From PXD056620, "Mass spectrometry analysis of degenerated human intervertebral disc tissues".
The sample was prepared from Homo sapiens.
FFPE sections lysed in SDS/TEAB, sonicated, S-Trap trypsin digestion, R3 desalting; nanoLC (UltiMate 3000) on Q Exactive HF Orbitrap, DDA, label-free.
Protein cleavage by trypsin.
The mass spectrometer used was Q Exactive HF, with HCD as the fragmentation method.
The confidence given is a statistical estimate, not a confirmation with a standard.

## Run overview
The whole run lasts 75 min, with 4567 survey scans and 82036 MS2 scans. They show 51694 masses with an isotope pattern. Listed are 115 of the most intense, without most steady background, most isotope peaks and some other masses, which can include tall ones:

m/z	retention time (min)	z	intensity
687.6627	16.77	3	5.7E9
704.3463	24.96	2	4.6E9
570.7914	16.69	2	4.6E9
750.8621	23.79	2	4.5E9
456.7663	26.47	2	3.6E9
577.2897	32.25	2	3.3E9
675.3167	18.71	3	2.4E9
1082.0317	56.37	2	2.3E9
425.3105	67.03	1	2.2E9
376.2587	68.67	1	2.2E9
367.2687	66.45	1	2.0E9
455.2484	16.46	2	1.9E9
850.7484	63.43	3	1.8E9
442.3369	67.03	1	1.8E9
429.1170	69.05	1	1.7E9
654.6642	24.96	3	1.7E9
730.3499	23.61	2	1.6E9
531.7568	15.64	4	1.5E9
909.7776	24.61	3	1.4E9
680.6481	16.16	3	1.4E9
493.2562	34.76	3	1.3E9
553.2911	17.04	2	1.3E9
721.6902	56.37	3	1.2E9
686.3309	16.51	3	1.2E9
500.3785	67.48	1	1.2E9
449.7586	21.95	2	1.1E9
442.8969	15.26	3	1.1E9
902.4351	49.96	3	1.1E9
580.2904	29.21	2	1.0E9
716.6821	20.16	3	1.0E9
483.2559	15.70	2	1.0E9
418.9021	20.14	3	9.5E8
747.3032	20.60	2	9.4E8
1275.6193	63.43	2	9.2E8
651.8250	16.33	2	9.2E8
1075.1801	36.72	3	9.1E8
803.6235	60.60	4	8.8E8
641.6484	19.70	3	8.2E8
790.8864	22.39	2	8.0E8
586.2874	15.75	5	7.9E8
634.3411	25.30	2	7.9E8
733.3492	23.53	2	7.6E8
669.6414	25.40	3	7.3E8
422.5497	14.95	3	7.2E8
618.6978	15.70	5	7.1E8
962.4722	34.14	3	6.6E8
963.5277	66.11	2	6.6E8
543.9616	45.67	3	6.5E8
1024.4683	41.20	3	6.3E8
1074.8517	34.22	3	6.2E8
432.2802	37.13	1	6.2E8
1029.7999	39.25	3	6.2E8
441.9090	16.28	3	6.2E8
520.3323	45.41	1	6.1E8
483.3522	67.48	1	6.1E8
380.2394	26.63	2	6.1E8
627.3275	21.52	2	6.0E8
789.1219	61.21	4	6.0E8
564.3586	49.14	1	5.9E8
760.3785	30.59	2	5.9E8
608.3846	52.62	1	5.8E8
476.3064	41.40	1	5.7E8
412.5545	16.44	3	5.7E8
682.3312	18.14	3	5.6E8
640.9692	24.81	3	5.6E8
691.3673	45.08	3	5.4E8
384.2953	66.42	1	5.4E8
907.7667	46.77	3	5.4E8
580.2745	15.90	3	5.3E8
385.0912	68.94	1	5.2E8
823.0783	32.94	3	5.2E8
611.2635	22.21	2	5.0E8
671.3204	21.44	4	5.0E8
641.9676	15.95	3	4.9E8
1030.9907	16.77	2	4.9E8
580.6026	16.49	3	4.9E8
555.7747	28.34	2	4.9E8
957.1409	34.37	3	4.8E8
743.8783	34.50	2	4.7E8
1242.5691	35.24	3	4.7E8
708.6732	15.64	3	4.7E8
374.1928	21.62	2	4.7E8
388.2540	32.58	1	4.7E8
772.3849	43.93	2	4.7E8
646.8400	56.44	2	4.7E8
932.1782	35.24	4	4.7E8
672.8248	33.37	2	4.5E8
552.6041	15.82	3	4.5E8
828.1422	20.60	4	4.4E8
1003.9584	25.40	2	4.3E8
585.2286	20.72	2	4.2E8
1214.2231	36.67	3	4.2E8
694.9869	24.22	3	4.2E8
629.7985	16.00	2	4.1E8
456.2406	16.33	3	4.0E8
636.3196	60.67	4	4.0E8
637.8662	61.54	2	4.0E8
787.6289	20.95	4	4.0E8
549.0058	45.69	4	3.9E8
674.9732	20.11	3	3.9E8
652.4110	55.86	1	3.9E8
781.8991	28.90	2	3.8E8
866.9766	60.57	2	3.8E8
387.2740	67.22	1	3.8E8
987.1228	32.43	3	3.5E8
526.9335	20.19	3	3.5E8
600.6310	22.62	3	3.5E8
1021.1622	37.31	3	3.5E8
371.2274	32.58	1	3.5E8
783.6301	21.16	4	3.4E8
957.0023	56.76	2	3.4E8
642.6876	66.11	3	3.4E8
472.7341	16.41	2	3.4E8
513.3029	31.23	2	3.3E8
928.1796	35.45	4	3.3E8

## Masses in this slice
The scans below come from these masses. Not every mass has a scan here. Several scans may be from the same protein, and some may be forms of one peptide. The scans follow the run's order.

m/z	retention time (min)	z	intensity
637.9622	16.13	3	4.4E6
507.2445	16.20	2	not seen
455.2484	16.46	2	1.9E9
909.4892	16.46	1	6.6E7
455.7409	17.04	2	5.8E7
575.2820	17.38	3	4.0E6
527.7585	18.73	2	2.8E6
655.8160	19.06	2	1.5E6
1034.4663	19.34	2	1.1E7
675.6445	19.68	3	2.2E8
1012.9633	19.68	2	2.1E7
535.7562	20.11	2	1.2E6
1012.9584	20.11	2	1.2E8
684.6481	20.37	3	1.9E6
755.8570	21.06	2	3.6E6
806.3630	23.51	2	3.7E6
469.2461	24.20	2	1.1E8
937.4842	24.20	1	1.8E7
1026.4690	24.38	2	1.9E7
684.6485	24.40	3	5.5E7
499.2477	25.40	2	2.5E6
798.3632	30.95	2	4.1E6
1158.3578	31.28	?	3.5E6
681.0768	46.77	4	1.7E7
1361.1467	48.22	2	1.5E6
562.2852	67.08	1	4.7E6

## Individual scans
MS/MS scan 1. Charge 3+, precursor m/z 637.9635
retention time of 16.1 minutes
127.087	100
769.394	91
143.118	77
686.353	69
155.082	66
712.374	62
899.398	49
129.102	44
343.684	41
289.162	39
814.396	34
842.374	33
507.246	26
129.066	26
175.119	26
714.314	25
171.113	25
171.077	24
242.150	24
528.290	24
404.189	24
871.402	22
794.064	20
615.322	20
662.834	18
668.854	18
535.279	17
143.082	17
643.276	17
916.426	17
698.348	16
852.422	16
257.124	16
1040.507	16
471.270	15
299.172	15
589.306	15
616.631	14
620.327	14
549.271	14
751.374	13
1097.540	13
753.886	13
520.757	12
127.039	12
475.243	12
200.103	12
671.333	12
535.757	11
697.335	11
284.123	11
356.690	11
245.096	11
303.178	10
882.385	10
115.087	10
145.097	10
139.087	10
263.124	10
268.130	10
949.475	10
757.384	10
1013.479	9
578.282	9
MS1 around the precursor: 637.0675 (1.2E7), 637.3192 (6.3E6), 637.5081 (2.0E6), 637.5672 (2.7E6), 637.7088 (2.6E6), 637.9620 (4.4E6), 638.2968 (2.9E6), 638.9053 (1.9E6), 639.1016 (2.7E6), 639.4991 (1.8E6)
Marked peaks: {"y1+": 175.119, "y3+": 303.178, "y5+": 471.270, "y6+": 528.290, "y7+": 615.322, "y8+": 712.374, "y8++": 356.690, "y9+": 769.394, "y10+": 916.426, "y11+": 1013.479, "y11++": 507.246, "y12++": 535.757, "b7+": 643.276, "b8+": 714.314, "b9+": 842.374, "b10+": 899.398, "y9-H2O+": 751.374, "y11-CH4SO++": 475.243, "a10+": 871.402, "precursor-CH4SO+++": 616.631, "int(AGA)": 200.103, "int(GAQ)": 257.124}
Ranking: {"GDRGEAGAQGPM[Oxidation]GPSGPAGAR": "85%", "GDRGEAGAQGP[Oxidation]MGPSGPAGAR": "15%"}
Positional isomers that this scan does not fully resolve.
From: Collagen alpha-1(II) chain (COL2A1, P02458)

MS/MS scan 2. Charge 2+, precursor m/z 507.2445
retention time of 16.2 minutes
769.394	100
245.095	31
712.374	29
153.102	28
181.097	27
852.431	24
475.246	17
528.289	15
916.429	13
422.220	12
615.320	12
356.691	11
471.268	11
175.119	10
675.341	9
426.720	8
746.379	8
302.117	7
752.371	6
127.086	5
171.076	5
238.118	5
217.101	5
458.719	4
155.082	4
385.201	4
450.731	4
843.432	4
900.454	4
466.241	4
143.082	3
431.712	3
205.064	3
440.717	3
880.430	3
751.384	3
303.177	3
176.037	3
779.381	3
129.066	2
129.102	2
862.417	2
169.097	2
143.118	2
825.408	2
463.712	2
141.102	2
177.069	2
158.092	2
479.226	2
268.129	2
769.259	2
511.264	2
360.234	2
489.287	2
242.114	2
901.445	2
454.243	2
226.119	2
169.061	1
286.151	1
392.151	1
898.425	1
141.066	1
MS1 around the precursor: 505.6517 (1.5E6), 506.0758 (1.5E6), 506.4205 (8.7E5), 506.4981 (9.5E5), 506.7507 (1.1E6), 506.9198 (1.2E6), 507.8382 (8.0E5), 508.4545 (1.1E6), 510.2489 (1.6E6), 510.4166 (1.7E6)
Compared with scan 1, this peptide measures about 898.39 Da lighter. The peaks in common include scan 1's y3+, y5+, y6+, y7+, y8+, y8++, y9+ and y10+.
Marked peaks: {"y1+": 175.119, "y3+": 303.177, "y5+": 471.268, "y6+": 528.289, "y7+": 615.320, "y8+": 712.374, "y8++": 356.691, "y9+": 769.394, "y9++": 385.201, "y10+": 916.429, "y10++": 458.719, "b2+": 245.095, "b3+": 302.117, "y1-NH3+": 158.092, "y3-NH3+": 286.151, "y5-NH3+": 454.243, "y6-NH3+": 511.264, "y9-H2O+": 751.384, "y9-NH3+": 752.371, "y10-CH4SO+": 852.431, "y10-H2O+": 898.425, "y10-CH4SO++": 426.720, "b2-CH4SO+": 181.097, "b3-CH4SO+": 238.118, "b6-CH4SO+": 479.226, "a2+": 217.101, "precursor-CH4SO++": 475.246, "int(GP-CO)": 127.086, "int(AG)": 129.066, "int(PA-CO)": 141.102, "int(GP)": 155.082, "int(PA)": 169.097, "int(M[Oxidation]G-CO)": 177.069, "int(M[Oxidation]G)": 205.064, "int(GPA)": 226.119, "int(GPS)": 242.114}
Ranking: {"PM[Oxidation]GPSGPAGAR": "98%"}
From: Collagen alpha-1(II) chain (COL2A1, P02458)

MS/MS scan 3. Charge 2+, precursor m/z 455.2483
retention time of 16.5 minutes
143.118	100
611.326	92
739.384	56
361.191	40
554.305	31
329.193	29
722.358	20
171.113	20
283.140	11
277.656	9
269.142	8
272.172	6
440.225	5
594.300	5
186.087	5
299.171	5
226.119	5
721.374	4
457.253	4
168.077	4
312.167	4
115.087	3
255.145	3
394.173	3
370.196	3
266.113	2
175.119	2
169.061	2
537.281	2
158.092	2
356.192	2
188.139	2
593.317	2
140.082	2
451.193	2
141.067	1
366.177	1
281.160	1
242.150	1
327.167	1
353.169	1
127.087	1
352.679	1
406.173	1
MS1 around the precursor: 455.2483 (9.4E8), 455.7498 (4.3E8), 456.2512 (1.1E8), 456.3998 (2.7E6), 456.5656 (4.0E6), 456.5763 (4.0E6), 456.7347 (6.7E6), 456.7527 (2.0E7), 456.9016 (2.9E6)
Marked peaks: {"y1+": 175.119, "y2+": 272.172, "y3+": 329.193, "y4+": 457.253, "y5+": 554.305, "y5++": 277.656, "y6+": 611.326, "y7+": 739.384, "y7++": 370.196, "b2+": 171.113, "b3+": 299.171, "b4+": 356.192, "y1-NH3+": 158.092, "y2-NH3+": 255.145, "y3-NH3+": 312.167, "y4-NH3+": 440.225, "y5-NH3+": 537.281, "y5-NH3++": 269.142, "y6-NH3+": 594.300, "y7-NH3+": 722.358, "b3-H2O+": 281.160, "a2+": 143.118, "int(QG)": 186.087, "int(PQ)": 226.119, "int(IQ)": 242.150, "int(QGP)": 283.140}
Ranking: {"GIQGPQGPR": "99%"}
From: Collagen alpha-1(II) chain (COL2A1, P02458)

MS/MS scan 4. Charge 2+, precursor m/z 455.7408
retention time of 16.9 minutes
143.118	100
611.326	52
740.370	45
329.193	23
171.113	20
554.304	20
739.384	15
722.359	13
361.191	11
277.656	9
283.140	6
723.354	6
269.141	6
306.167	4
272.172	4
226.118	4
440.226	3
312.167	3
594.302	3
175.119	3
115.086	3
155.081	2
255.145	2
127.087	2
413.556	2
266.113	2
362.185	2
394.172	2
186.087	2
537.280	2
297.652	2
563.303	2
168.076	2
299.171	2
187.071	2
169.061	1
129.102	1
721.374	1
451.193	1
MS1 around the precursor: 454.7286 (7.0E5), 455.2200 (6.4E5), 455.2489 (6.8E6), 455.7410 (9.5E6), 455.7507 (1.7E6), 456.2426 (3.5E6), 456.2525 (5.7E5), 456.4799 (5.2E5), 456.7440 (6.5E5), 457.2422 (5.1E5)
Relative to scan 3, the neutral mass is about 0.99 Da heavier. Recurring here: scan 3's b2+, y1+, y2+, y3+, y5+, y5++ and y6+. Shifted by that mass: that scan's y7+ to 740.370.
Marked peaks: {"y1+": 175.119, "y2+": 272.172, "y3+": 329.193, "y5+": 554.304, "y5++": 277.656, "y6+": 611.326, "y6++": 306.167, "y7+": 740.370, "b2+": 171.113, "y2-NH3+": 255.145, "y3-NH3+": 312.167, "y4-NH3+": 440.226, "y5-NH3+": 537.280, "y5-NH3++": 269.141, "y6-NH3+": 594.302, "y6-NH3++": 297.652, "a2+": 143.118, "int(GP-CO)": 127.087, "int(GP)": 155.081, "int(QG)": 186.087, "int(Q[Deamidated]G)": 187.071, "int(PQ)": 226.118, "int(GPQ)": 283.140}
Ranking: {"GIQ[Deamidated]GPQGPR": "95%"}
From: Collagen alpha-1(II) chain (COL2A1, P02458)

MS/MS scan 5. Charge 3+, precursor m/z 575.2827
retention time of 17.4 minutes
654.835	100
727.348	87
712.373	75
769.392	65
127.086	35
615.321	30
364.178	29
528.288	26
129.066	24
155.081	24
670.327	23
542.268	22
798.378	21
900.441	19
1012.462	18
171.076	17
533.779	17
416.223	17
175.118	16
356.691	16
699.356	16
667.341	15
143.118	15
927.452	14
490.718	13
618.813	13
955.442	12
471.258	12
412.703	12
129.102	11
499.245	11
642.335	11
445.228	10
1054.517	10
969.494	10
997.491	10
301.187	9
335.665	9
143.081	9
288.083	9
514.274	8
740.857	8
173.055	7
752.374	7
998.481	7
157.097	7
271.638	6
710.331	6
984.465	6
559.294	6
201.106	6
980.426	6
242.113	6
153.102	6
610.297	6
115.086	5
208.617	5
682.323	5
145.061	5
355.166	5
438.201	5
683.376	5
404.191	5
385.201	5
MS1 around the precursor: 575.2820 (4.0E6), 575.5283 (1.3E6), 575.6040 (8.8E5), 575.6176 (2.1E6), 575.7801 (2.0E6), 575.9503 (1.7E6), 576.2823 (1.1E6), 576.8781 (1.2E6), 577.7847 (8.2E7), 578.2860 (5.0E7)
Compared with scan 1, the neutral mass is about 188.04 Da lighter. Recurring here: scan 1's y1+, y6+, y7+, y8+, y8++ and y9+.
Marked peaks: {"y1+": 175.118, "y6+": 528.288, "y7+": 615.321, "y8+": 712.373, "y8++": 356.691, "y9+": 769.392, "y9++": 385.201, "y10+": 900.441, "y11+": 997.491, "y11++": 499.245, "y12+": 1054.517, "b6+": 542.268, "b6++": 271.638, "b7+": 670.327, "b7++": 335.665, "b8+": 727.348, "b8++": 364.178, "b9++": 412.703, "b10+": 955.442, "b11+": 1012.462, "y9-NH3+": 752.374, "b9-NH3++": 404.191, "a6+": 514.274, "a7+": 642.335, "a8+": 699.356, "a10+": 927.452, "a11+": 984.465, "int(GP-CO)": 127.086, "int(AG)": 129.066, "int(SG)": 145.061, "int(GP)": 155.081, "int(GPS)": 242.113}
Ranking: {"RGEAGAQGPMGPSGPAGAR": "99%"}
From: Collagen alpha-1(II) chain (COL2A1, P02458)

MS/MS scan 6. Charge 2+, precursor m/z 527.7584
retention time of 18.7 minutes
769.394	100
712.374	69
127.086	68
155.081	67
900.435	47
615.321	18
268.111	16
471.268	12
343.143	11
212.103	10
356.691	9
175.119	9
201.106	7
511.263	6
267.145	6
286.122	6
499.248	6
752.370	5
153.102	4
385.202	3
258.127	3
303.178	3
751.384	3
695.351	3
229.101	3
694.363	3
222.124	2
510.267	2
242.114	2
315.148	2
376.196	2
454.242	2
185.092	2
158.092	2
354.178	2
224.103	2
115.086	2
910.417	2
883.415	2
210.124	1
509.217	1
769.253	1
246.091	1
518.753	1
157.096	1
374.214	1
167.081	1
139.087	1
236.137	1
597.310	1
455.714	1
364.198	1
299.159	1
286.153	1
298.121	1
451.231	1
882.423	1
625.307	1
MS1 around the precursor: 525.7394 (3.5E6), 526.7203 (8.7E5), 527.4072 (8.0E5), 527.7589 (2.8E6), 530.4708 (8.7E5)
Relative to scan 5, the neutral mass is about 669.32 Da lighter. Shared peaks include scan 5's y1+, y7+, y8+, y8++, y9+, y9++, y10+ and y11++. Shifted by that mass: that scan's b10+ to 286.122 (b3+ here), b11+ to 343.143 (b4+ here).
Marked peaks: {"y1+": 175.119, "y3+": 303.178, "y4+": 374.214, "y5+": 471.268, "y7+": 615.321, "y8+": 712.374, "y8++": 356.691, "y9+": 769.394, "y9++": 385.202, "y10+": 900.435, "y11++": 499.248, "b2+": 155.081, "b3+": 286.122, "b4+": 343.143, "y1-NH3+": 158.092, "y3-NH3+": 286.153, "y5-NH3+": 454.242, "y6-NH3+": 511.263, "y7-H2O+": 597.310, "y7-H2O++": 299.159, "y8-H2O+": 694.363, "y8-NH3+": 695.351, "y9-H2O+": 751.384, "y9-NH3+": 752.370, "y9-H2O++": 376.196, "y10-H2O+": 882.423, "y10-NH3+": 883.415, "b3-H2O+": 268.111, "b6-H2O+": 509.217, "a2+": 127.086, "a3+": 258.127, "a4+": 315.148, "precursor-H2O++": 518.753, "int(PS-CO)": 157.096, "int(PS-H2O)": 167.081, "int(PS)": 185.092, "int(PM-CO)": 201.106, "int(GPS-H2O)": 224.103, "int(PM)": 229.101, "int(GPS)": 242.114}
Ranking: {"GPMGPSGPAGAR": "99%"}
From: Collagen alpha-1(II) chain (COL2A1, P02458)

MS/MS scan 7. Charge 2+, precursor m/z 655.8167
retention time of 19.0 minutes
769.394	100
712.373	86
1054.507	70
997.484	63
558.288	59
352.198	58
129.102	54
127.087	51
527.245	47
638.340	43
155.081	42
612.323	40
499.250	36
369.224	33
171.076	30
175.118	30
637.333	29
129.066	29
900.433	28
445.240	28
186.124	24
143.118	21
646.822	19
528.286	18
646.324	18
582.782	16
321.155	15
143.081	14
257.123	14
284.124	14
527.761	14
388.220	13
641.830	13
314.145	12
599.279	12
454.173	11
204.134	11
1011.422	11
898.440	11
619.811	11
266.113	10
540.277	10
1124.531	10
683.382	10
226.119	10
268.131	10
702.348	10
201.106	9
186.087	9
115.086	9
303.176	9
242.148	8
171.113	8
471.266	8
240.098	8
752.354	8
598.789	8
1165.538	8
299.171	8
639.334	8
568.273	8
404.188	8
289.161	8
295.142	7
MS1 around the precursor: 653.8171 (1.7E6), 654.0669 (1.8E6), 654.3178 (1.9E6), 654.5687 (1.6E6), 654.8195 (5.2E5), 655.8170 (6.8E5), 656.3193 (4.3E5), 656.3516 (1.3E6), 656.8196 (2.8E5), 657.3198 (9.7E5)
Relative to scan 6, this peptide measures about 256.12 Da heavier. The peaks in common include that scan's y1+, y3+, y5+, y8+, y9+, y10+ and y11++.
Marked peaks: {"y1+": 175.118, "y3+": 303.176, "y5+": 471.266, "y6+": 528.286, "y8+": 712.373, "y9+": 769.394, "y10+": 900.433, "y11+": 997.484, "y11++": 499.250, "y12+": 1054.507, "y12++": 527.761, "b2+": 129.066, "b3+": 257.123, "b4+": 314.145, "y13-NH3+": 1165.538, "y13-H2O++": 582.782, "b3-NH3+": 240.098, "int(GPA)": 226.119}
Ranking: {"GAQGPMGPSGPAGAR": "99%"}
From: Collagen alpha-1(II) chain (COL2A1, P02458)

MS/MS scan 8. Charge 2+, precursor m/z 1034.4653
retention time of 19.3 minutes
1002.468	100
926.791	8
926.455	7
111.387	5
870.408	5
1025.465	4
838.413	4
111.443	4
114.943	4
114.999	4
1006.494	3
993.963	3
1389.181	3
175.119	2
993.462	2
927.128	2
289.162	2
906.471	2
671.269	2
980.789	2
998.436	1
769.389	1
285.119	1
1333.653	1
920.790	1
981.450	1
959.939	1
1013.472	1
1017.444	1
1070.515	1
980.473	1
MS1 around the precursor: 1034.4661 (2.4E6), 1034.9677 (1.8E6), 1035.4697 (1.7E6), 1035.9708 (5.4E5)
Marked peaks: {"y1+": 175.119, "y9+": 769.389, "y11+": 1013.472, "y19++": 870.408, "b6+": 671.269, "b10+": 998.436, "y12-CH4SO+": 1006.494, "y16-CH4SO+": 1333.653, "y19-CH4SO++": 838.413, "precursor-H2O++": 1025.465}
Ranking: {"[Formyl]-QGDRGEAGAQGPM[Oxidation]GPSGPAGAR": "20%", "[Formyl]-QGDRGEAGAQGP[Oxidation]MGPSGPAGAR": "15%", "something unlisted": "65%"}
Positional isomers that this scan does not fully resolve.
From: Collagen alpha-1(II) chain (COL2A1, P02458), if the peptide is right

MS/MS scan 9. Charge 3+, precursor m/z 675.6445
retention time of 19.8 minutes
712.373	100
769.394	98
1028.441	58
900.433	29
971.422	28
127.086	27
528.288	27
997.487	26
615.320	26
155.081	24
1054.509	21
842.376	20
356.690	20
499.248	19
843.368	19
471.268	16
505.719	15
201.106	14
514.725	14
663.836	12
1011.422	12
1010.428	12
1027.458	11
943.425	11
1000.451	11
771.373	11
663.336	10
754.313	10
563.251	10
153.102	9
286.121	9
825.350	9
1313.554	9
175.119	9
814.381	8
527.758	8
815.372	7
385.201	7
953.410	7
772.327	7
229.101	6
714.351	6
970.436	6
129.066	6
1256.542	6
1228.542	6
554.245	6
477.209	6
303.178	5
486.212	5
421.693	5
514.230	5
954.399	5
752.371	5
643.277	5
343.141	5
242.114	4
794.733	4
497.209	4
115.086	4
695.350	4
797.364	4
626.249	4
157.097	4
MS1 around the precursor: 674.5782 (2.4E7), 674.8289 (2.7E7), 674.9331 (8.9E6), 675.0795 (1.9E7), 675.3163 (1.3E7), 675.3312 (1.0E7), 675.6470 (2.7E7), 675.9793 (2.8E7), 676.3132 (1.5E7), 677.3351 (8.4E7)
Compared with scan 5, this peptide measures about 301.09 Da heavier. Recurring here: scan 5's y8+, y8++, y9+, y9++, y10+, y11+, y11++ and y12+. Shifted by that mass, divided by the ion's charge: that scan's b7+ to 971.422 (b10+ here), b7++ to 486.212 (b10++ here), b8+ to 1028.441 (b11+ here), b8++ to 514.725 (b11++ here), b9++ to 563.251 (b12++ here).
Marked peaks: {"y1+": 175.119, "y3+": 303.178, "y5+": 471.268, "y6+": 528.288, "y7+": 615.320, "y8+": 712.373, "y8++": 356.690, "y9+": 769.394, "y9++": 385.201, "y10+": 900.433, "y11+": 997.487, "y11++": 499.248, "y12+": 1054.509, "y12++": 527.758, "b6+": 643.277, "b9+": 842.376, "b9++": 421.693, "b10+": 971.422, "b10++": 486.212, "b11+": 1028.441, "b11++": 514.725, "b12++": 563.251, "b13+": 1256.542, "b14+": 1313.554, "y8-NH3+": 695.350, "y9-NH3+": 752.371, "b5-NH3+": 497.209, "b6-NH3+": 626.249, "b8-NH3+": 754.313, "b9-NH3+": 825.350, "b10-H2O+": 953.410, "b10-NH3+": 954.399, "b10-H2O++": 477.209, "b11-H2O+": 1010.428, "b11-H2O++": 505.719, "b12-H2O++": 554.245, "a9+": 814.381, "a10+": 943.425, "a13+": 1228.542, "int(GP-CO)": 127.086, "int(AG)": 129.066, "int(GP)": 155.081, "int(PM-CO)": 201.106, "int(PM)": 229.101, "int(GPS)": 242.114, "int(GPM)": 286.121, "int(GPMG)": 343.141}
Ranking: {"QGDRGEAGAQ[Deamidated]GPMGPSGPAGAR": "95%"}
From: Collagen alpha-1(II) chain (COL2A1, P02458)

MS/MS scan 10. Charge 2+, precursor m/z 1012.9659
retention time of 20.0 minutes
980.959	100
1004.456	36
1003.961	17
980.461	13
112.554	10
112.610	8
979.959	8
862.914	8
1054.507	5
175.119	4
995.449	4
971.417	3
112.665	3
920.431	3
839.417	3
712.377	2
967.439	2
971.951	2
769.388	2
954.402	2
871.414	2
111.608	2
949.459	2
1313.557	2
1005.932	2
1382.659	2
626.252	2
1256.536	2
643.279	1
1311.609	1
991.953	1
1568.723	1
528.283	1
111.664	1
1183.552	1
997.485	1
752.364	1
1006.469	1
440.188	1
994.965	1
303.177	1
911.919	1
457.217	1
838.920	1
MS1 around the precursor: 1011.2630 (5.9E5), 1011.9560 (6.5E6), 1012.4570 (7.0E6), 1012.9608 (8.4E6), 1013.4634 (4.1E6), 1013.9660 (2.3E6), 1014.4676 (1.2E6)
Same neutral mass as scan 9, at another charge and at about the same time. The peaks in common include scan 9's b14+, y1+, y3+, y6+, y8+, y9+, y11+ and y12+.
Marked peaks: {"y1+": 175.119, "y3+": 303.177, "y6+": 528.283, "y8+": 712.377, "y9+": 769.388, "y11+": 997.485, "y12+": 1054.507, "y13+": 1183.552, "y15+": 1311.609, "y16+": 1382.659, "y18+": 1568.723, "y19++": 862.914, "y20++": 920.431, "b4+": 457.217, "b6+": 643.279, "b10+": 971.417, "b13+": 1256.536, "b14+": 1313.557, "y9-NH3+": 752.364, "y11-NH3+": 980.461, "y20-NH3++": 911.919, "b4-NH3+": 440.188, "b6-NH3+": 626.252, "b10-NH3+": 954.402, "precursor-H2O++": 1003.961, "precursor-NH3++": 1004.456}
Ranking: {"QGDRGEAGAQ[Deamidated]GPMGPSGPAGAR": "99%"}
From: Collagen alpha-1(II) chain (COL2A1, P02458)

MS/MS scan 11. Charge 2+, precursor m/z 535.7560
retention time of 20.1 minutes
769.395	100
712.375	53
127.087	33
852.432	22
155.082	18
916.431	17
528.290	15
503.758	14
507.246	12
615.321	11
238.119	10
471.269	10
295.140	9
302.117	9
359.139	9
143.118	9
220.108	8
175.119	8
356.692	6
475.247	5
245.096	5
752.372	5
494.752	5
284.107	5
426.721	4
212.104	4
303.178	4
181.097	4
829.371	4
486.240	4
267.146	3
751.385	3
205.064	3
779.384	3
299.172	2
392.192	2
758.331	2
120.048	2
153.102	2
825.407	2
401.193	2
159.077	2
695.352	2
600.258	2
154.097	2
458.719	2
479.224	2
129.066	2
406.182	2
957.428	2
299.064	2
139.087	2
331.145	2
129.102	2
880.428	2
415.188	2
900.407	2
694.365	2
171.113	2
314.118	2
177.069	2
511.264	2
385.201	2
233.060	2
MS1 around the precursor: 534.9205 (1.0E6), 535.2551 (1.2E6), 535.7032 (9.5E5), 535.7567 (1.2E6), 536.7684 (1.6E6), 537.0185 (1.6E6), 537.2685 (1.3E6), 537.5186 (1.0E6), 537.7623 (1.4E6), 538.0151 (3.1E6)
Against scan 6, the neutral mass is about 16.00 Da heavier. Shared peaks include that scan's y1+, y3+, y5+, y7+, y8+, y8++, y9+ and y9++. Shifted by that mass, divided by the ion's charge: scan 6's b3+ to 302.117, b4+ to 359.139, y10+ to 916.431, y11++ to 507.246.
Marked peaks: {"y1+": 175.119, "y3+": 303.178, "y5+": 471.269, "y6+": 528.290, "y7+": 615.321, "y8+": 712.375, "y8++": 356.692, "y9+": 769.395, "y9++": 385.201, "y10+": 916.431, "y10++": 458.719, "y11++": 507.246, "b2+": 155.082, "b3+": 302.117, "b4+": 359.139, "y6-NH3+": 511.264, "y8-H2O+": 694.365, "y8-NH3+": 695.352, "y9-H2O+": 751.385, "y9-NH3+": 752.372, "y10-CH4SO+": 852.432, "y10-CH4SO++": 426.721, "y11-CH4SO++": 475.247, "b3-CH4SO+": 238.119, "b3-H2O+": 284.107, "b4-CH4SO+": 295.140, "b5-CH4SO+": 392.192, "b6-CH4SO+": 479.224, "a2+": 127.087, "a4+": 331.145, "precursor-CH4SO++": 503.758, "int(AG)": 129.066, "int(M[Oxidation]G-CO)": 177.069, "int(M[Oxidation]G)": 205.064, "int(PM[Oxidation])": 245.096}
Ranking: {"GPM[Oxidation]GPSGPAGAR": "99%"}
From: Collagen alpha-1(II) chain (COL2A1, P02458)

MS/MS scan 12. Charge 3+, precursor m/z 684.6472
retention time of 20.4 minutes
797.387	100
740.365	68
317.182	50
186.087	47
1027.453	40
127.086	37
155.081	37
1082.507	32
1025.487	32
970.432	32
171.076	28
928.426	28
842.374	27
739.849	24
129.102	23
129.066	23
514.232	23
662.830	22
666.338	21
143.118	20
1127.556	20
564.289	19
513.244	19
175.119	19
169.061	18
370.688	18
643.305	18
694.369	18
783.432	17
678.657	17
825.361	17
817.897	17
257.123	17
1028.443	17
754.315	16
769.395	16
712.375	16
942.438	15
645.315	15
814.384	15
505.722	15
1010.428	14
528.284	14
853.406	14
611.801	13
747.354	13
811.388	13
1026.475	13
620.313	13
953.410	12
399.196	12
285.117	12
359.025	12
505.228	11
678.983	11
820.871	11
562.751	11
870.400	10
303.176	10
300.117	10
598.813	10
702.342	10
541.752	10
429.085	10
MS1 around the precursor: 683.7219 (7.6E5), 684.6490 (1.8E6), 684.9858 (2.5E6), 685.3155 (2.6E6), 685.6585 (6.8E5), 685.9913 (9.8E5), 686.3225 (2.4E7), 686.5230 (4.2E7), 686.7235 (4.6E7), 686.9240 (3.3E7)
Against scan 10, the neutral mass is about 27.00 Da heavier. Recurring here: that scan's y1+, y3+ and y6+.
Marked peaks: {"y1+": 175.119, "y3+": 303.176, "y6+": 528.284, "y7+": 643.305, "y8+": 740.365, "y8++": 370.688, "y9+": 797.387, "y9++": 399.196, "y10+": 928.426, "y11+": 1025.487, "y11++": 513.244, "y12+": 1082.507, "y12++": 541.752, "b2+": 186.087, "b5+": 514.232, "b9+": 842.374, "b10+": 970.432, "b11+": 1027.453, "b12++": 562.751, "b2-NH3+": 169.061, "b8-NH3+": 754.315, "b9-NH3+": 825.361, "b10-NH3+": 953.410, "b11-NH3+": 1010.428, "b11-H2O++": 505.228, "b11-NH3++": 505.722, "a10+": 942.438, "precursor-H2O+++": 678.657, "precursor-NH3+++": 678.983, "int(GP-CO)": 127.086, "int(AG)": 129.066, "int(GP)": 155.081, "int(GAQ)": 257.123}
Ranking: {"QGDRGEAGAQGPMGPS[Formyl]GPAGAR": "90%"}
From: Collagen alpha-1(II) chain (COL2A1, P02458)

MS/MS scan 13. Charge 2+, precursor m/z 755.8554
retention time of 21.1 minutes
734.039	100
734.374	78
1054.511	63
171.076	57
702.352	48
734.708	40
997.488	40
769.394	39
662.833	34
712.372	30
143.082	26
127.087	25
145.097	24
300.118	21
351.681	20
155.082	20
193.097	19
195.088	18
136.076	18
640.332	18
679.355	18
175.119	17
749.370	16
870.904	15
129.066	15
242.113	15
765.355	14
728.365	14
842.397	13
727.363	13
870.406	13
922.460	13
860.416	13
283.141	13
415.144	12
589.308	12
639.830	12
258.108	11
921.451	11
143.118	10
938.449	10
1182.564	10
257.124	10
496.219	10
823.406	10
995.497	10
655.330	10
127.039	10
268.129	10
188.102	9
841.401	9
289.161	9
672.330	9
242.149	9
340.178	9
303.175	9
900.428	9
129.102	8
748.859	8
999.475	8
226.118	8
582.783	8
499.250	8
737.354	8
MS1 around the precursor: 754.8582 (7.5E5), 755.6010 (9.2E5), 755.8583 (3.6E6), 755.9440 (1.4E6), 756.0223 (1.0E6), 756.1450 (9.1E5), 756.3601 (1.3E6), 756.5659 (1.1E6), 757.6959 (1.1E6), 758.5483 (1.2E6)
Against scan 7, this peptide measures about 200.08 Da heavier. The peaks in common include scan 7's y1+, y3+, y8+, y9+, y10+, y11+, y11++ and y12+.
Marked peaks: {"y1+": 175.119, "y3+": 303.175, "y8+": 712.372, "y9+": 769.394, "y10+": 900.428, "y11+": 997.488, "y11++": 499.250, "y12+": 1054.511, "y13+": 1182.564, "b3+": 258.108, "y13-H2O++": 582.783, "b6-H2O+": 496.219, "int(GPA)": 226.118, "int(GPS)": 242.113, "int(GAQ)": 257.124, "int(QGP)": 283.141}
Ranking: {"EAGAQGPMGPSGPAGAR": "99%"}
From: Collagen alpha-1(II) chain (COL2A1, P02458)

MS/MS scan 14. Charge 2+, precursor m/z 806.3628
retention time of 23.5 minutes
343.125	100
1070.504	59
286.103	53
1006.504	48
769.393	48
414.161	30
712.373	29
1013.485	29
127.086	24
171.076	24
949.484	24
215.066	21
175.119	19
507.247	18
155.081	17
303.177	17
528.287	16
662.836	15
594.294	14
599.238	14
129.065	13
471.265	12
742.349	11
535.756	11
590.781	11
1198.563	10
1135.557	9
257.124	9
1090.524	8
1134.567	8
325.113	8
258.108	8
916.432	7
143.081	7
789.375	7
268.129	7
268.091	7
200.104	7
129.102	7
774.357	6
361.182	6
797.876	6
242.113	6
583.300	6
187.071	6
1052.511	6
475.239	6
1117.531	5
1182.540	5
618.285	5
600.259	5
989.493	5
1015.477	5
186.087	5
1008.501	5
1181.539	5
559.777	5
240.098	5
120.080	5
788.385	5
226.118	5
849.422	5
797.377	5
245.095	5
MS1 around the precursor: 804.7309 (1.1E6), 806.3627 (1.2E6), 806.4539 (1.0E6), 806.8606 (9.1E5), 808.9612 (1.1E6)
Compared with scan 1, this peptide measures about 300.16 Da lighter. The peaks in common include scan 1's y5+, y6+, y8+, y9+, y10+, y11+, y11++ and y12++. Moved by the same mass: scan 1's b7+ to 343.125 (b4+ here), b8+ to 414.161 (b5+ here), b10+ to 599.238 (b7+ here).
Marked peaks: {"y1+": 175.119, "y3+": 303.177, "y5+": 471.265, "y6+": 528.287, "y8+": 712.373, "y9+": 769.393, "y10+": 916.432, "y11+": 1013.485, "y11++": 507.247, "y12+": 1070.504, "y12++": 535.756, "y13+": 1198.563, "b2+": 215.066, "b3+": 286.103, "b4+": 343.125, "b5+": 414.161, "b7+": 599.238, "y11-CH4SO+": 949.484, "y12-CH4SO+": 1006.504, "y13-CH4SO+": 1134.567, "y13-NH3+": 1181.539, "y13-H2O++": 590.781, "b3-H2O+": 268.091, "b4-H2O+": 325.113, "a2+": 187.071, "a3+": 258.108, "precursor-CH4SO++": 774.357, "int(GP-CO)": 127.086, "int(AG)": 129.065, "int(GP)": 155.081, "int(QG)": 186.087, "int(AQ)": 200.104, "int(GPA)": 226.118, "int(GPS)": 242.113, "int(PM[Oxidation])": 245.095, "int(GAQ)": 257.124, "y13-NH3+ iso1": 1182.540}
Ranking: {"[Formyl]-GEAGAQGPM[Oxidation]GPSGPAGAR": "85%", "something unlisted": "15%"}
From: Collagen alpha-1(II) chain (COL2A1, P02458)

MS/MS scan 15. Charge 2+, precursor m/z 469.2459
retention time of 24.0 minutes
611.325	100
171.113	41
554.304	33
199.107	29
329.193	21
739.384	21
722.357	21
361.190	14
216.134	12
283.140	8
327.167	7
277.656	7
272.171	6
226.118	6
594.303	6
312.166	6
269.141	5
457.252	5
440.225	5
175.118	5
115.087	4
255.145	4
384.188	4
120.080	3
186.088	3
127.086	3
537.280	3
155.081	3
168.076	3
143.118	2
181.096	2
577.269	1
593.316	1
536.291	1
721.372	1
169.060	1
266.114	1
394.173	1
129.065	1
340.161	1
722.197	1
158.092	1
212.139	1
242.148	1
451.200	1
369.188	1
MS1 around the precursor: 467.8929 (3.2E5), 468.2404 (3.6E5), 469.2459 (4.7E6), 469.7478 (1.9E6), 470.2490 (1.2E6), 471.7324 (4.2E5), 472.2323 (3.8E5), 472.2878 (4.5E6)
Compared with scan 3, this peptide measures about 28.00 Da heavier. The peaks in common include scan 3's y1+, y2+, y3+, y4+, y5+, y5++, y6+ and y7+. Shifted by that mass: scan 3's b2+ to 199.107, b3+ to 327.167, b4+ to 384.188.
Marked peaks: {"y1+": 175.118, "y2+": 272.171, "y3+": 329.193, "y4+": 457.252, "y5+": 554.304, "y5++": 277.656, "y6+": 611.325, "y7+": 739.384, "b2+": 199.107, "b3+": 327.167, "b4+": 384.188, "y1-NH3+": 158.092, "y2-NH3+": 255.145, "y3-NH3+": 312.166, "y4-NH3+": 440.225, "y5-NH3+": 537.280, "y5-NH3++": 269.141, "y6-NH3+": 594.303, "y7-NH3+": 722.357, "b2-H2O+": 181.096, "a2+": 171.113, "int(GP-CO)": 127.086, "int(GP)": 155.081, "int(QG)": 186.088, "int(PQ)": 226.118, "int(IQ)": 242.148, "int(QGP)": 283.140, "int(GPQG)": 340.161}
Ranking: {"[Formyl]-GIQGPQGPR": "85%", "something unlisted": "15%"}
From: Collagen alpha-1(II) chain (COL2A1, P02458)

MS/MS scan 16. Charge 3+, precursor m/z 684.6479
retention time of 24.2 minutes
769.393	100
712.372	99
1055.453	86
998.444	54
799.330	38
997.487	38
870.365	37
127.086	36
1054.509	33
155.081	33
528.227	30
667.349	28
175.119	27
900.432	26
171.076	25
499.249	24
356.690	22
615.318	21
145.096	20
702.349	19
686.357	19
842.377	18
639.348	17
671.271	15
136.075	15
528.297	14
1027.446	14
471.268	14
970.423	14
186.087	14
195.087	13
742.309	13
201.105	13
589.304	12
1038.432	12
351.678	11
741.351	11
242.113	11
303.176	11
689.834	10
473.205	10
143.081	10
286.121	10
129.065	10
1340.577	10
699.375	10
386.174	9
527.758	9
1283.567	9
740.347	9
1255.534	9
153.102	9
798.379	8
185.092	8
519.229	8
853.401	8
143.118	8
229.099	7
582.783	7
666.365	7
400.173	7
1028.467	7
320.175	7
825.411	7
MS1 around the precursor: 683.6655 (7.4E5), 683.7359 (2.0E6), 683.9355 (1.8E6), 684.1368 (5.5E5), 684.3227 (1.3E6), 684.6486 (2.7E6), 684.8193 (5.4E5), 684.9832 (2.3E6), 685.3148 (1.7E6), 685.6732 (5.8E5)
The same precursor as scan 12, but 4 min later. A modification may sit on another residue here, which would move the fragments between the two sites. Recurring here: that scan's y1+, y3+ and y6+.
Marked peaks: {"y1+": 175.119, "y3+": 303.176, "y5+": 471.268, "y6+": 528.297, "y7+": 615.318, "y8+": 712.372, "y8++": 356.690, "y9+": 769.393, "y10+": 900.432, "y11+": 997.487, "y11++": 499.249, "y12+": 1054.509, "y12++": 527.758, "b6+": 671.271, "b7+": 742.309, "b8+": 799.330, "b8++": 400.173, "b9+": 870.365, "b11+": 1055.453, "b11++": 528.227, "b14+": 1340.577, "y13-H2O++": 582.783, "y19-H2O++": 853.401, "b11-NH3+": 1038.432, "b11-H2O++": 519.229, "a1+": 129.065, "a2+": 186.087, "a9+": 842.377, "int(GP-CO)": 127.086, "int(GP)": 155.081, "int(PS)": 185.092, "int(PM-CO)": 201.105, "int(PM)": 229.099, "int(GPS)": 242.113, "int(GPM)": 286.121}
Ranking: {"[Formyl]-QGDRGEAGAQGPMGPSGPAGAR": "80%", "something unlisted": "20%"}
From: Collagen alpha-1(II) chain (COL2A1, P02458), if the peptide is right

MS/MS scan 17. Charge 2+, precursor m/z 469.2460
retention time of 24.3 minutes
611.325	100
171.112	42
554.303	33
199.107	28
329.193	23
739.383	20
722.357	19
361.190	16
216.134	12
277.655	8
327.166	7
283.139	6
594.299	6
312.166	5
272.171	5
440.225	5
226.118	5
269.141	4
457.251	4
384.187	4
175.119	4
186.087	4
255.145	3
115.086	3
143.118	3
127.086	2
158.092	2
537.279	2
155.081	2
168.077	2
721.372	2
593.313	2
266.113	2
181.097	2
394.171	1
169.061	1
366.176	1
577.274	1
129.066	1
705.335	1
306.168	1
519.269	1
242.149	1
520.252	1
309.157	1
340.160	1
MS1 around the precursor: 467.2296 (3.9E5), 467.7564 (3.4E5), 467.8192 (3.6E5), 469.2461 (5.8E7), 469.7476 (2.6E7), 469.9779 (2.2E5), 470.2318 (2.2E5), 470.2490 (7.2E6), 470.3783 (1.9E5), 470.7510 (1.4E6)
Same precursor as scan 15 and at about the same time. The peaks in common include that scan's y1+, y2+, y3+, y4+, y5+, y5++, y6+ and y7+.
Marked peaks: {"y1+": 175.119, "y2+": 272.171, "y3+": 329.193, "y4+": 457.251, "y5+": 554.303, "y5++": 277.655, "y6+": 611.325, "y6++": 306.168, "y7+": 739.383, "b2+": 199.107, "b3+": 327.166, "b4+": 384.187, "y1-NH3+": 158.092, "y2-NH3+": 255.145, "y3-NH3+": 312.166, "y4-NH3+": 440.225, "y5-NH3+": 537.279, "y5-NH3++": 269.141, "y6-NH3+": 594.299, "y7-NH3+": 722.357, "b2-H2O+": 181.097, "b3-H2O+": 309.157, "b4-H2O+": 366.176, "a2+": 171.112, "int(GP-CO)": 127.086, "int(GP)": 155.081, "int(QG)": 186.087, "int(PQ)": 226.118, "int(IQ)": 242.149, "int(QGP)": 283.139, "int(GPQG)": 340.160}
Ranking: {"[Formyl]-GIQGPQGPR": "85%", "something unlisted": "15%"}
From: Collagen alpha-1(II) chain (COL2A1, P02458)

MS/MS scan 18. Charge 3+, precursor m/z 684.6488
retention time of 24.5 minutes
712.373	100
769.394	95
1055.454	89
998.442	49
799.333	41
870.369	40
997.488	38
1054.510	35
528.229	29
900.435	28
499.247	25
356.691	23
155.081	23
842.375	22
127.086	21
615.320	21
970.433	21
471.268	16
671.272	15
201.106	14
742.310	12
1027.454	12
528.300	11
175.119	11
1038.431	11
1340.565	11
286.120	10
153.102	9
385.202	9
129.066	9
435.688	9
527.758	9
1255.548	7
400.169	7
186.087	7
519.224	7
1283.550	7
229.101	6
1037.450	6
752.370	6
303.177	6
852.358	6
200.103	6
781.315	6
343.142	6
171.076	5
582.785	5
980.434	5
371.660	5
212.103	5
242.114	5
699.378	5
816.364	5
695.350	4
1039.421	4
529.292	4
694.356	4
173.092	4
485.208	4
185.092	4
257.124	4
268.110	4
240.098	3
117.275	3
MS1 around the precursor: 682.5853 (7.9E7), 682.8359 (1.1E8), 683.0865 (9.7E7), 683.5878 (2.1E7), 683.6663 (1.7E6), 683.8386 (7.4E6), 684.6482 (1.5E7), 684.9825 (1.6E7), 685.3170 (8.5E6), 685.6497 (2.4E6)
Against scan 10, this peptide measures about 27.01 Da heavier. The peaks in common include scan 10's y1+, y3+, y8+, y9+, y11+ and y12+. Shifted by that mass: scan 10's b13+ to 1283.550, b14+ to 1340.565.
Marked peaks: {"y1+": 175.119, "y3+": 303.177, "y5+": 471.268, "y7+": 615.320, "y8+": 712.373, "y8++": 356.691, "y9+": 769.394, "y9++": 385.202, "y10+": 900.435, "y11+": 997.488, "y11++": 499.247, "y12+": 1054.510, "y12++": 527.758, "b4+": 485.208, "b6+": 671.272, "b7+": 742.310, "b7++": 371.660, "b8+": 799.333, "b8++": 400.169, "b9+": 870.369, "b9++": 435.688, "b11+": 1055.454, "b11++": 528.229, "b13+": 1283.550, "b14+": 1340.565, "y8-NH3+": 695.350, "y9-NH3+": 752.370, "y13-H2O++": 582.785, "b8-H2O+": 781.315, "b9-H2O+": 852.358, "b11-NH3+": 1038.431, "b11-H2O++": 519.224, "a1+": 129.066, "a2+": 186.087, "a9+": 842.375, "a11+": 1027.454, "a13+": 1255.548, "int(GP-CO)": 127.086, "int(GP)": 155.081, "int(PS)": 185.092, "int(AQ)": 200.103, "int(PM-CO)": 201.106, "int(PM)": 229.101, "int(GPS)": 242.114, "int(GAQ)": 257.124, "int(GPM)": 286.120, "int(GPMG)": 343.142}
Ranking: {"[Formyl]-QGDRGEAGAQGPMGPSGPAGAR": "85%", "something unlisted": "15%"}
From: Collagen alpha-1(II) chain (COL2A1, P02458)

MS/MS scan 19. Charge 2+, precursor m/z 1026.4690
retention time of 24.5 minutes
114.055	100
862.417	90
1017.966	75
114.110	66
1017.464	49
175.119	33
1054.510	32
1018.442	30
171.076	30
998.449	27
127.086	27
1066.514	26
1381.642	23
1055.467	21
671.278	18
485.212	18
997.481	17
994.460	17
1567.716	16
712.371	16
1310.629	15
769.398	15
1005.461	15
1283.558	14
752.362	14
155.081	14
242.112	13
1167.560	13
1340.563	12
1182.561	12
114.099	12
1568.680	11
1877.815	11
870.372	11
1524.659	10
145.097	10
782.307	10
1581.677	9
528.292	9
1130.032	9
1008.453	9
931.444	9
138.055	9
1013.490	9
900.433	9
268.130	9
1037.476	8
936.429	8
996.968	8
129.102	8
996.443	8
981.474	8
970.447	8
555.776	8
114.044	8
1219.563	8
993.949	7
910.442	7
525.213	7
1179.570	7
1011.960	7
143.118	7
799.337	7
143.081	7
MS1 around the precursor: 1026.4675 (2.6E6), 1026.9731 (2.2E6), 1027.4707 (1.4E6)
Same neutral mass as scan 18, at another charge and at about the same time. Recurring here: that scan's b13+, b14+, y1+, y8+, y9+, y10+, y11+ and y12+.
Marked peaks: {"y1+": 175.119, "y6+": 528.292, "y8+": 712.371, "y9+": 769.398, "y10+": 900.433, "y11+": 997.481, "y12+": 1054.510, "y13+": 1182.561, "y15+": 1310.629, "y16+": 1381.642, "y18+": 1567.716, "y19++": 862.417, "b4+": 485.212, "b6+": 671.278, "b8+": 799.337, "b9+": 870.372, "b11+": 1055.467, "b13+": 1283.558, "b14+": 1340.563, "b16+": 1524.659, "b17+": 1581.677, "b21+": 1877.815, "y9-NH3+": 752.362, "y12-NH3+": 1037.476, "b5-NH3+": 525.213, "b8-NH3+": 782.307, "precursor-H2O++": 1017.464, "precursor-NH3++": 1017.966, "int(GP-CO)": 127.086, "int(GP)": 155.081, "int(GPS)": 242.112}
Ranking: {"[Formyl]-QGDRGEAGAQGPMGPSGPAGAR": "80%", "something unlisted": "20%"}
From: Collagen alpha-1(II) chain (COL2A1, P02458), if the peptide is right

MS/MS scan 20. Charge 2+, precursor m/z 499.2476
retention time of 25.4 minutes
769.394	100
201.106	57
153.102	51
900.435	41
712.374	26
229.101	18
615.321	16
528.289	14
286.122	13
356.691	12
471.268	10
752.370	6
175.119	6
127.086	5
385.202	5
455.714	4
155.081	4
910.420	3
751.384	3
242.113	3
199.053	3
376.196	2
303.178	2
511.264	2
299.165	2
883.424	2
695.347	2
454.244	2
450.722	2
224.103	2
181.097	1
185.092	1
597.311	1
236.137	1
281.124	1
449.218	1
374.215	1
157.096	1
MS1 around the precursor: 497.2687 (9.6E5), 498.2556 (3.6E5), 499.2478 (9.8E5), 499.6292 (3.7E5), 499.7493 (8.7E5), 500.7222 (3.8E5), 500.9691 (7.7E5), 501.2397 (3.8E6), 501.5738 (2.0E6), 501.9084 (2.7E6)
Relative to scan 2, the neutral mass is about 15.99 Da lighter. Recurring here: scan 2's y3+, y5+, y6+, y7+, y8+, y8++, y9+ and y9++. Shifted by that mass, divided by the ion's charge: scan 2's b2+ to 229.101, b3+ to 286.122, y10+ to 900.435, y10++ to 450.722.
Marked peaks: {"y1+": 175.119, "y3+": 303.178, "y4+": 374.215, "y5+": 471.268, "y5++": 236.137, "y6+": 528.289, "y7+": 615.321, "y8+": 712.374, "y8++": 356.691, "y9+": 769.394, "y9++": 385.202, "y10+": 900.435, "y10++": 450.722, "b2+": 229.101, "b3+": 286.122, "y5-NH3+": 454.244, "y6-NH3+": 511.264, "y7-H2O+": 597.311, "y8-NH3+": 695.347, "y9-H2O+": 751.384, "y9-NH3+": 752.370, "y9-H2O++": 376.196, "a2+": 201.106, "int(GP-CO)": 127.086, "int(GP)": 155.081, "int(PS-CO)": 157.096, "int(PS)": 185.092, "int(GPS-H2O)": 224.103, "int(GPS)": 242.113}
Ranking: {"PMGPSGPAGAR": "99%"}
From: Collagen alpha-1(II) chain (COL2A1, P02458)

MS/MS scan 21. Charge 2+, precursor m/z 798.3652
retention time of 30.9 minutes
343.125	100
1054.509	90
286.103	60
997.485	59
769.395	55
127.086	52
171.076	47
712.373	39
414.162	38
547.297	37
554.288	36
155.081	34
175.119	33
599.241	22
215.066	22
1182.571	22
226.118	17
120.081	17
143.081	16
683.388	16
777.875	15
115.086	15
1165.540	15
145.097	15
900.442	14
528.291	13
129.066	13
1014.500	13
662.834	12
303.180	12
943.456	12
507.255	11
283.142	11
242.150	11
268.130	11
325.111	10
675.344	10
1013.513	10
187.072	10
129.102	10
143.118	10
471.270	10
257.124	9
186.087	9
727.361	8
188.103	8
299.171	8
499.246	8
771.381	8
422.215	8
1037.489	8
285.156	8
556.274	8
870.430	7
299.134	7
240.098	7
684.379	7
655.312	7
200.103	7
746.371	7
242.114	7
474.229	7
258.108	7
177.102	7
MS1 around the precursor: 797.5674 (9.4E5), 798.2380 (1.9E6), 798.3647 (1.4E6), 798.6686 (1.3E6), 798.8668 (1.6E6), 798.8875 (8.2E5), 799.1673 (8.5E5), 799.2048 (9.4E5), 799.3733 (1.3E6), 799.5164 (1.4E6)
Compared with scan 14, this peptide measures about 16.00 Da lighter. Recurring here: that scan's b5+, b7+, y1+, y3+, y5+, y6+, y8+ and y9+. Shifted by that mass, divided by the ion's charge: that scan's y10+ to 900.442, y11+ to 997.485, y11++ to 499.246, y12+ to 1054.509, y13+ to 1182.571.
Marked peaks: {"y1+": 175.119, "y3+": 303.180, "y5+": 471.270, "y6+": 528.291, "y8+": 712.373, "y9+": 769.395, "y10+": 900.442, "y11+": 997.485, "y11++": 499.246, "y12+": 1054.509, "y13+": 1182.571, "b2+": 215.066, "b3+": 286.103, "b4+": 343.125, "b5+": 414.162, "b7+": 599.241, "y12-NH3+": 1037.489, "y13-NH3+": 1165.540, "b4-H2O+": 325.111, "a2+": 187.072, "a3+": 258.108, "int(GP-CO)": 127.086, "int(AG)": 129.066, "int(GP)": 155.081, "int(QG)": 186.087, "int(AQ)": 200.103, "int(GPA)": 226.118, "int(GPS)": 242.114, "int(GAQ)": 257.124, "int(QGP)": 283.142, "int(GPSG)": 299.134}
Ranking: {"[Formyl]-GEAGAQGPMGPSGPAGAR": "90%"}
From: Collagen alpha-1(II) chain (COL2A1, P02458)

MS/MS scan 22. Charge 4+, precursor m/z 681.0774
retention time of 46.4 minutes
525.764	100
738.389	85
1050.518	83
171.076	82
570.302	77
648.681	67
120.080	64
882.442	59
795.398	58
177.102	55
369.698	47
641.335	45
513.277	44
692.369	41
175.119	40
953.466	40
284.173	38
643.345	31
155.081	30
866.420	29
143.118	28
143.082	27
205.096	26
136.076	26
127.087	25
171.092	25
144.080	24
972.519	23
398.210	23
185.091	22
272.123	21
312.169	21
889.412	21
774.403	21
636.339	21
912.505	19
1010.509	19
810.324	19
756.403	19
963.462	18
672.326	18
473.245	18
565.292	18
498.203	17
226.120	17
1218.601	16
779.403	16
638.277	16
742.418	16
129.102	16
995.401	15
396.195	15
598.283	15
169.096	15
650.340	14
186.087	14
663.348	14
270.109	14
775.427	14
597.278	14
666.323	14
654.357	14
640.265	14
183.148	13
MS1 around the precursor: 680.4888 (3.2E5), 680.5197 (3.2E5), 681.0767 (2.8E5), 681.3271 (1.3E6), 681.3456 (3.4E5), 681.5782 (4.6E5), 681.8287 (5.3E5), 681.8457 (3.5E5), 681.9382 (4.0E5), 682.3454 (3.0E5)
Marked peaks: {"y1+": 175.119, "y5+": 513.277, "y6+": 570.302, "y7+": 641.335, "y8+": 738.389, "y8++": 369.698, "y9+": 795.398, "y9++": 398.210, "y10+": 882.442, "y11+": 953.466, "y12+": 1010.509, "y20++": 889.412, "b2+": 205.096, "b8+": 774.403, "y3-NH3+": 312.169, "b8-H2O+": 756.403, "a2+": 177.102, "int(GPA)": 226.120, "immonium F": 120.080}
Ranking: {"GFTGLQGLP[Oxidation]GPP[Oxidation]GP[Oxidation]SGDQGASGPAGPSGPR": "20%", "GFTGLQGLP[Oxidation]GP[Oxidation]P[Oxidation]GPSGDQGASGPAGPSGPR": "20%", "something unlisted": "60%"}
Positional isomers that this scan does not fully resolve.
From: Collagen alpha-1(II) chain (COL2A1, P02458), if the peptide is right

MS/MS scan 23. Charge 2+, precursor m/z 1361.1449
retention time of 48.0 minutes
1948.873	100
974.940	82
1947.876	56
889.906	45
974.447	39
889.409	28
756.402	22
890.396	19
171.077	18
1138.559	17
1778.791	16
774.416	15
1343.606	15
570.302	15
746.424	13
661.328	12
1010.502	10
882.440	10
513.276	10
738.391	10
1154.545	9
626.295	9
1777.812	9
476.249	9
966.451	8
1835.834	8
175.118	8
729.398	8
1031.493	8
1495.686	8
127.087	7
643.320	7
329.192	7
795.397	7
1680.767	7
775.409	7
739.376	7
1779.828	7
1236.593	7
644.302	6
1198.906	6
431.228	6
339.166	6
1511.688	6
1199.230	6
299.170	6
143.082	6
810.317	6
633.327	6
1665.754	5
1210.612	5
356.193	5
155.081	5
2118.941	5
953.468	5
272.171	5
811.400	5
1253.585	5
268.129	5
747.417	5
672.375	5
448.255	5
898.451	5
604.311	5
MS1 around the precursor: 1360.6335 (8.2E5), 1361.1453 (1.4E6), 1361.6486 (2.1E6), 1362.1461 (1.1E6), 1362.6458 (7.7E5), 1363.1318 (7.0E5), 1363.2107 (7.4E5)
Marked peaks: {"y1+": 175.118, "y2+": 272.171, "y3+": 329.192, "y5+": 513.276, "y6+": 570.302, "y8+": 738.391, "y9+": 795.397, "y10+": 882.440, "y11+": 953.468, "y12+": 1010.502, "y13+": 1138.559, "y14+": 1253.585, "y19+": 1680.767, "y20+": 1777.812, "y20++": 889.409, "y22+": 1947.876, "y22++": 974.447, "b5+": 476.249, "b6+": 604.311, "b7+": 661.328, "b8+": 774.416, "b7-H2O+": 643.320, "b7-NH3+": 644.302, "b8-H2O+": 756.402, "a5+": 448.255, "a8+": 746.424, "int(P[Oxidation]GP)": 268.129, "int(GLQ)": 299.170, "int(PSGP)": 339.166, "int(GLQG)": 356.193, "y20++ iso1": 889.906, "y22++ iso1": 974.940, "y22+ iso1": 1948.873}
Ranking: {"GFTGLQGLP[Oxidation]GPP[Oxidation]GP[Oxidation]SGDQGASGPAGPSGPR": "55%", "GFTGLQGLP[Oxidation]GP[Oxidation]P[Oxidation]GPSGDQGASGPAGPSGPR": "15%", "something unlisted": "30%"}
Positional isomers that this scan does not fully resolve.
From: Collagen alpha-1(II) chain (COL2A1, P02458), if the peptide is right

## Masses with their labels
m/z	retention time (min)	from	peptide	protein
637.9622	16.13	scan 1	GDRGEAGAQGPM[Oxidation]GPSGPAGAR (site uncertain)	COL2A1
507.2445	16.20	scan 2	PM[Oxidation]GPSGPAGAR	COL2A1
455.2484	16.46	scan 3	GIQGPQGPR	COL2A1
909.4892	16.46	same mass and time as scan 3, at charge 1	GIQGPQGPR	COL2A1
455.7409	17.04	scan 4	GIQ[Deamidated]GPQGPR	COL2A1
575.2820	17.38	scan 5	RGEAGAQGPMGPSGPAGAR	COL2A1
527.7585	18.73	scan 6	GPMGPSGPAGAR	COL2A1
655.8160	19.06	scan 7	GAQGPMGPSGPAGAR	COL2A1
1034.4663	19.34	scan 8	[Formyl]-QGDRGEAGAQGPM[Oxidation]GPSGPAGAR (only a guess)	COL2A1, if the peptide is right
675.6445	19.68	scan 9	QGDRGEAGAQ[Deamidated]GPMGPSGPAGAR	COL2A1
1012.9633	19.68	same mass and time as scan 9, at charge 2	QGDRGEAGAQ[Deamidated]GPMGPSGPAGAR	COL2A1
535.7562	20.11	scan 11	GPM[Oxidation]GPSGPAGAR	COL2A1
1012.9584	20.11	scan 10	QGDRGEAGAQ[Deamidated]GPMGPSGPAGAR	COL2A1
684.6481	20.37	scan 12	QGDRGEAGAQGPMGPS[Formyl]GPAGAR	COL2A1
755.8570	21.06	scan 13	EAGAQGPMGPSGPAGAR	COL2A1
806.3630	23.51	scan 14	[Formyl]-GEAGAQGPM[Oxidation]GPSGPAGAR	COL2A1
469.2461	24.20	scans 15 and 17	[Formyl]-GIQGPQGPR	COL2A1
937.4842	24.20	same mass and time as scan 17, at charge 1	[Formyl]-GIQGPQGPR	COL2A1
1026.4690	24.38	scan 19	[Formyl]-QGDRGEAGAQGPMGPSGPAGAR (uncertain)	COL2A1, if the peptide is right
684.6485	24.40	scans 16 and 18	[Formyl]-QGDRGEAGAQGPMGPSGPAGAR	COL2A1
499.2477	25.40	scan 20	PMGPSGPAGAR	COL2A1
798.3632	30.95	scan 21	[Formyl]-GEAGAQGPMGPSGPAGAR	COL2A1
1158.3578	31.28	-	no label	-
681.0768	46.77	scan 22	GFTGLQGLP[Oxidation]GPP[Oxidation]GP[Oxidation]SGDQGASGPAGPSGPR (only a guess)	COL2A1, if the peptide is right
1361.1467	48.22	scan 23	GFTGLQGLP[Oxidation]GPP[Oxidation]GP[Oxidation]SGDQGASGPAGPSGPR (uncertain)	COL2A1, if the peptide is right
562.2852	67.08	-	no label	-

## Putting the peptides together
- Scans 1, 2, 3, 4, 5, 6, 7, 9, 10, 11, 12, 13, 14, 15, 17, 18, 20 and 21: 9 peptides of Collagen alpha-1(II) chain (COL2A1, P02458). These scans cover residues 1085-1115 of its 1487 residues. Scans 8, 16, 19, 22 and 23 may belong here too.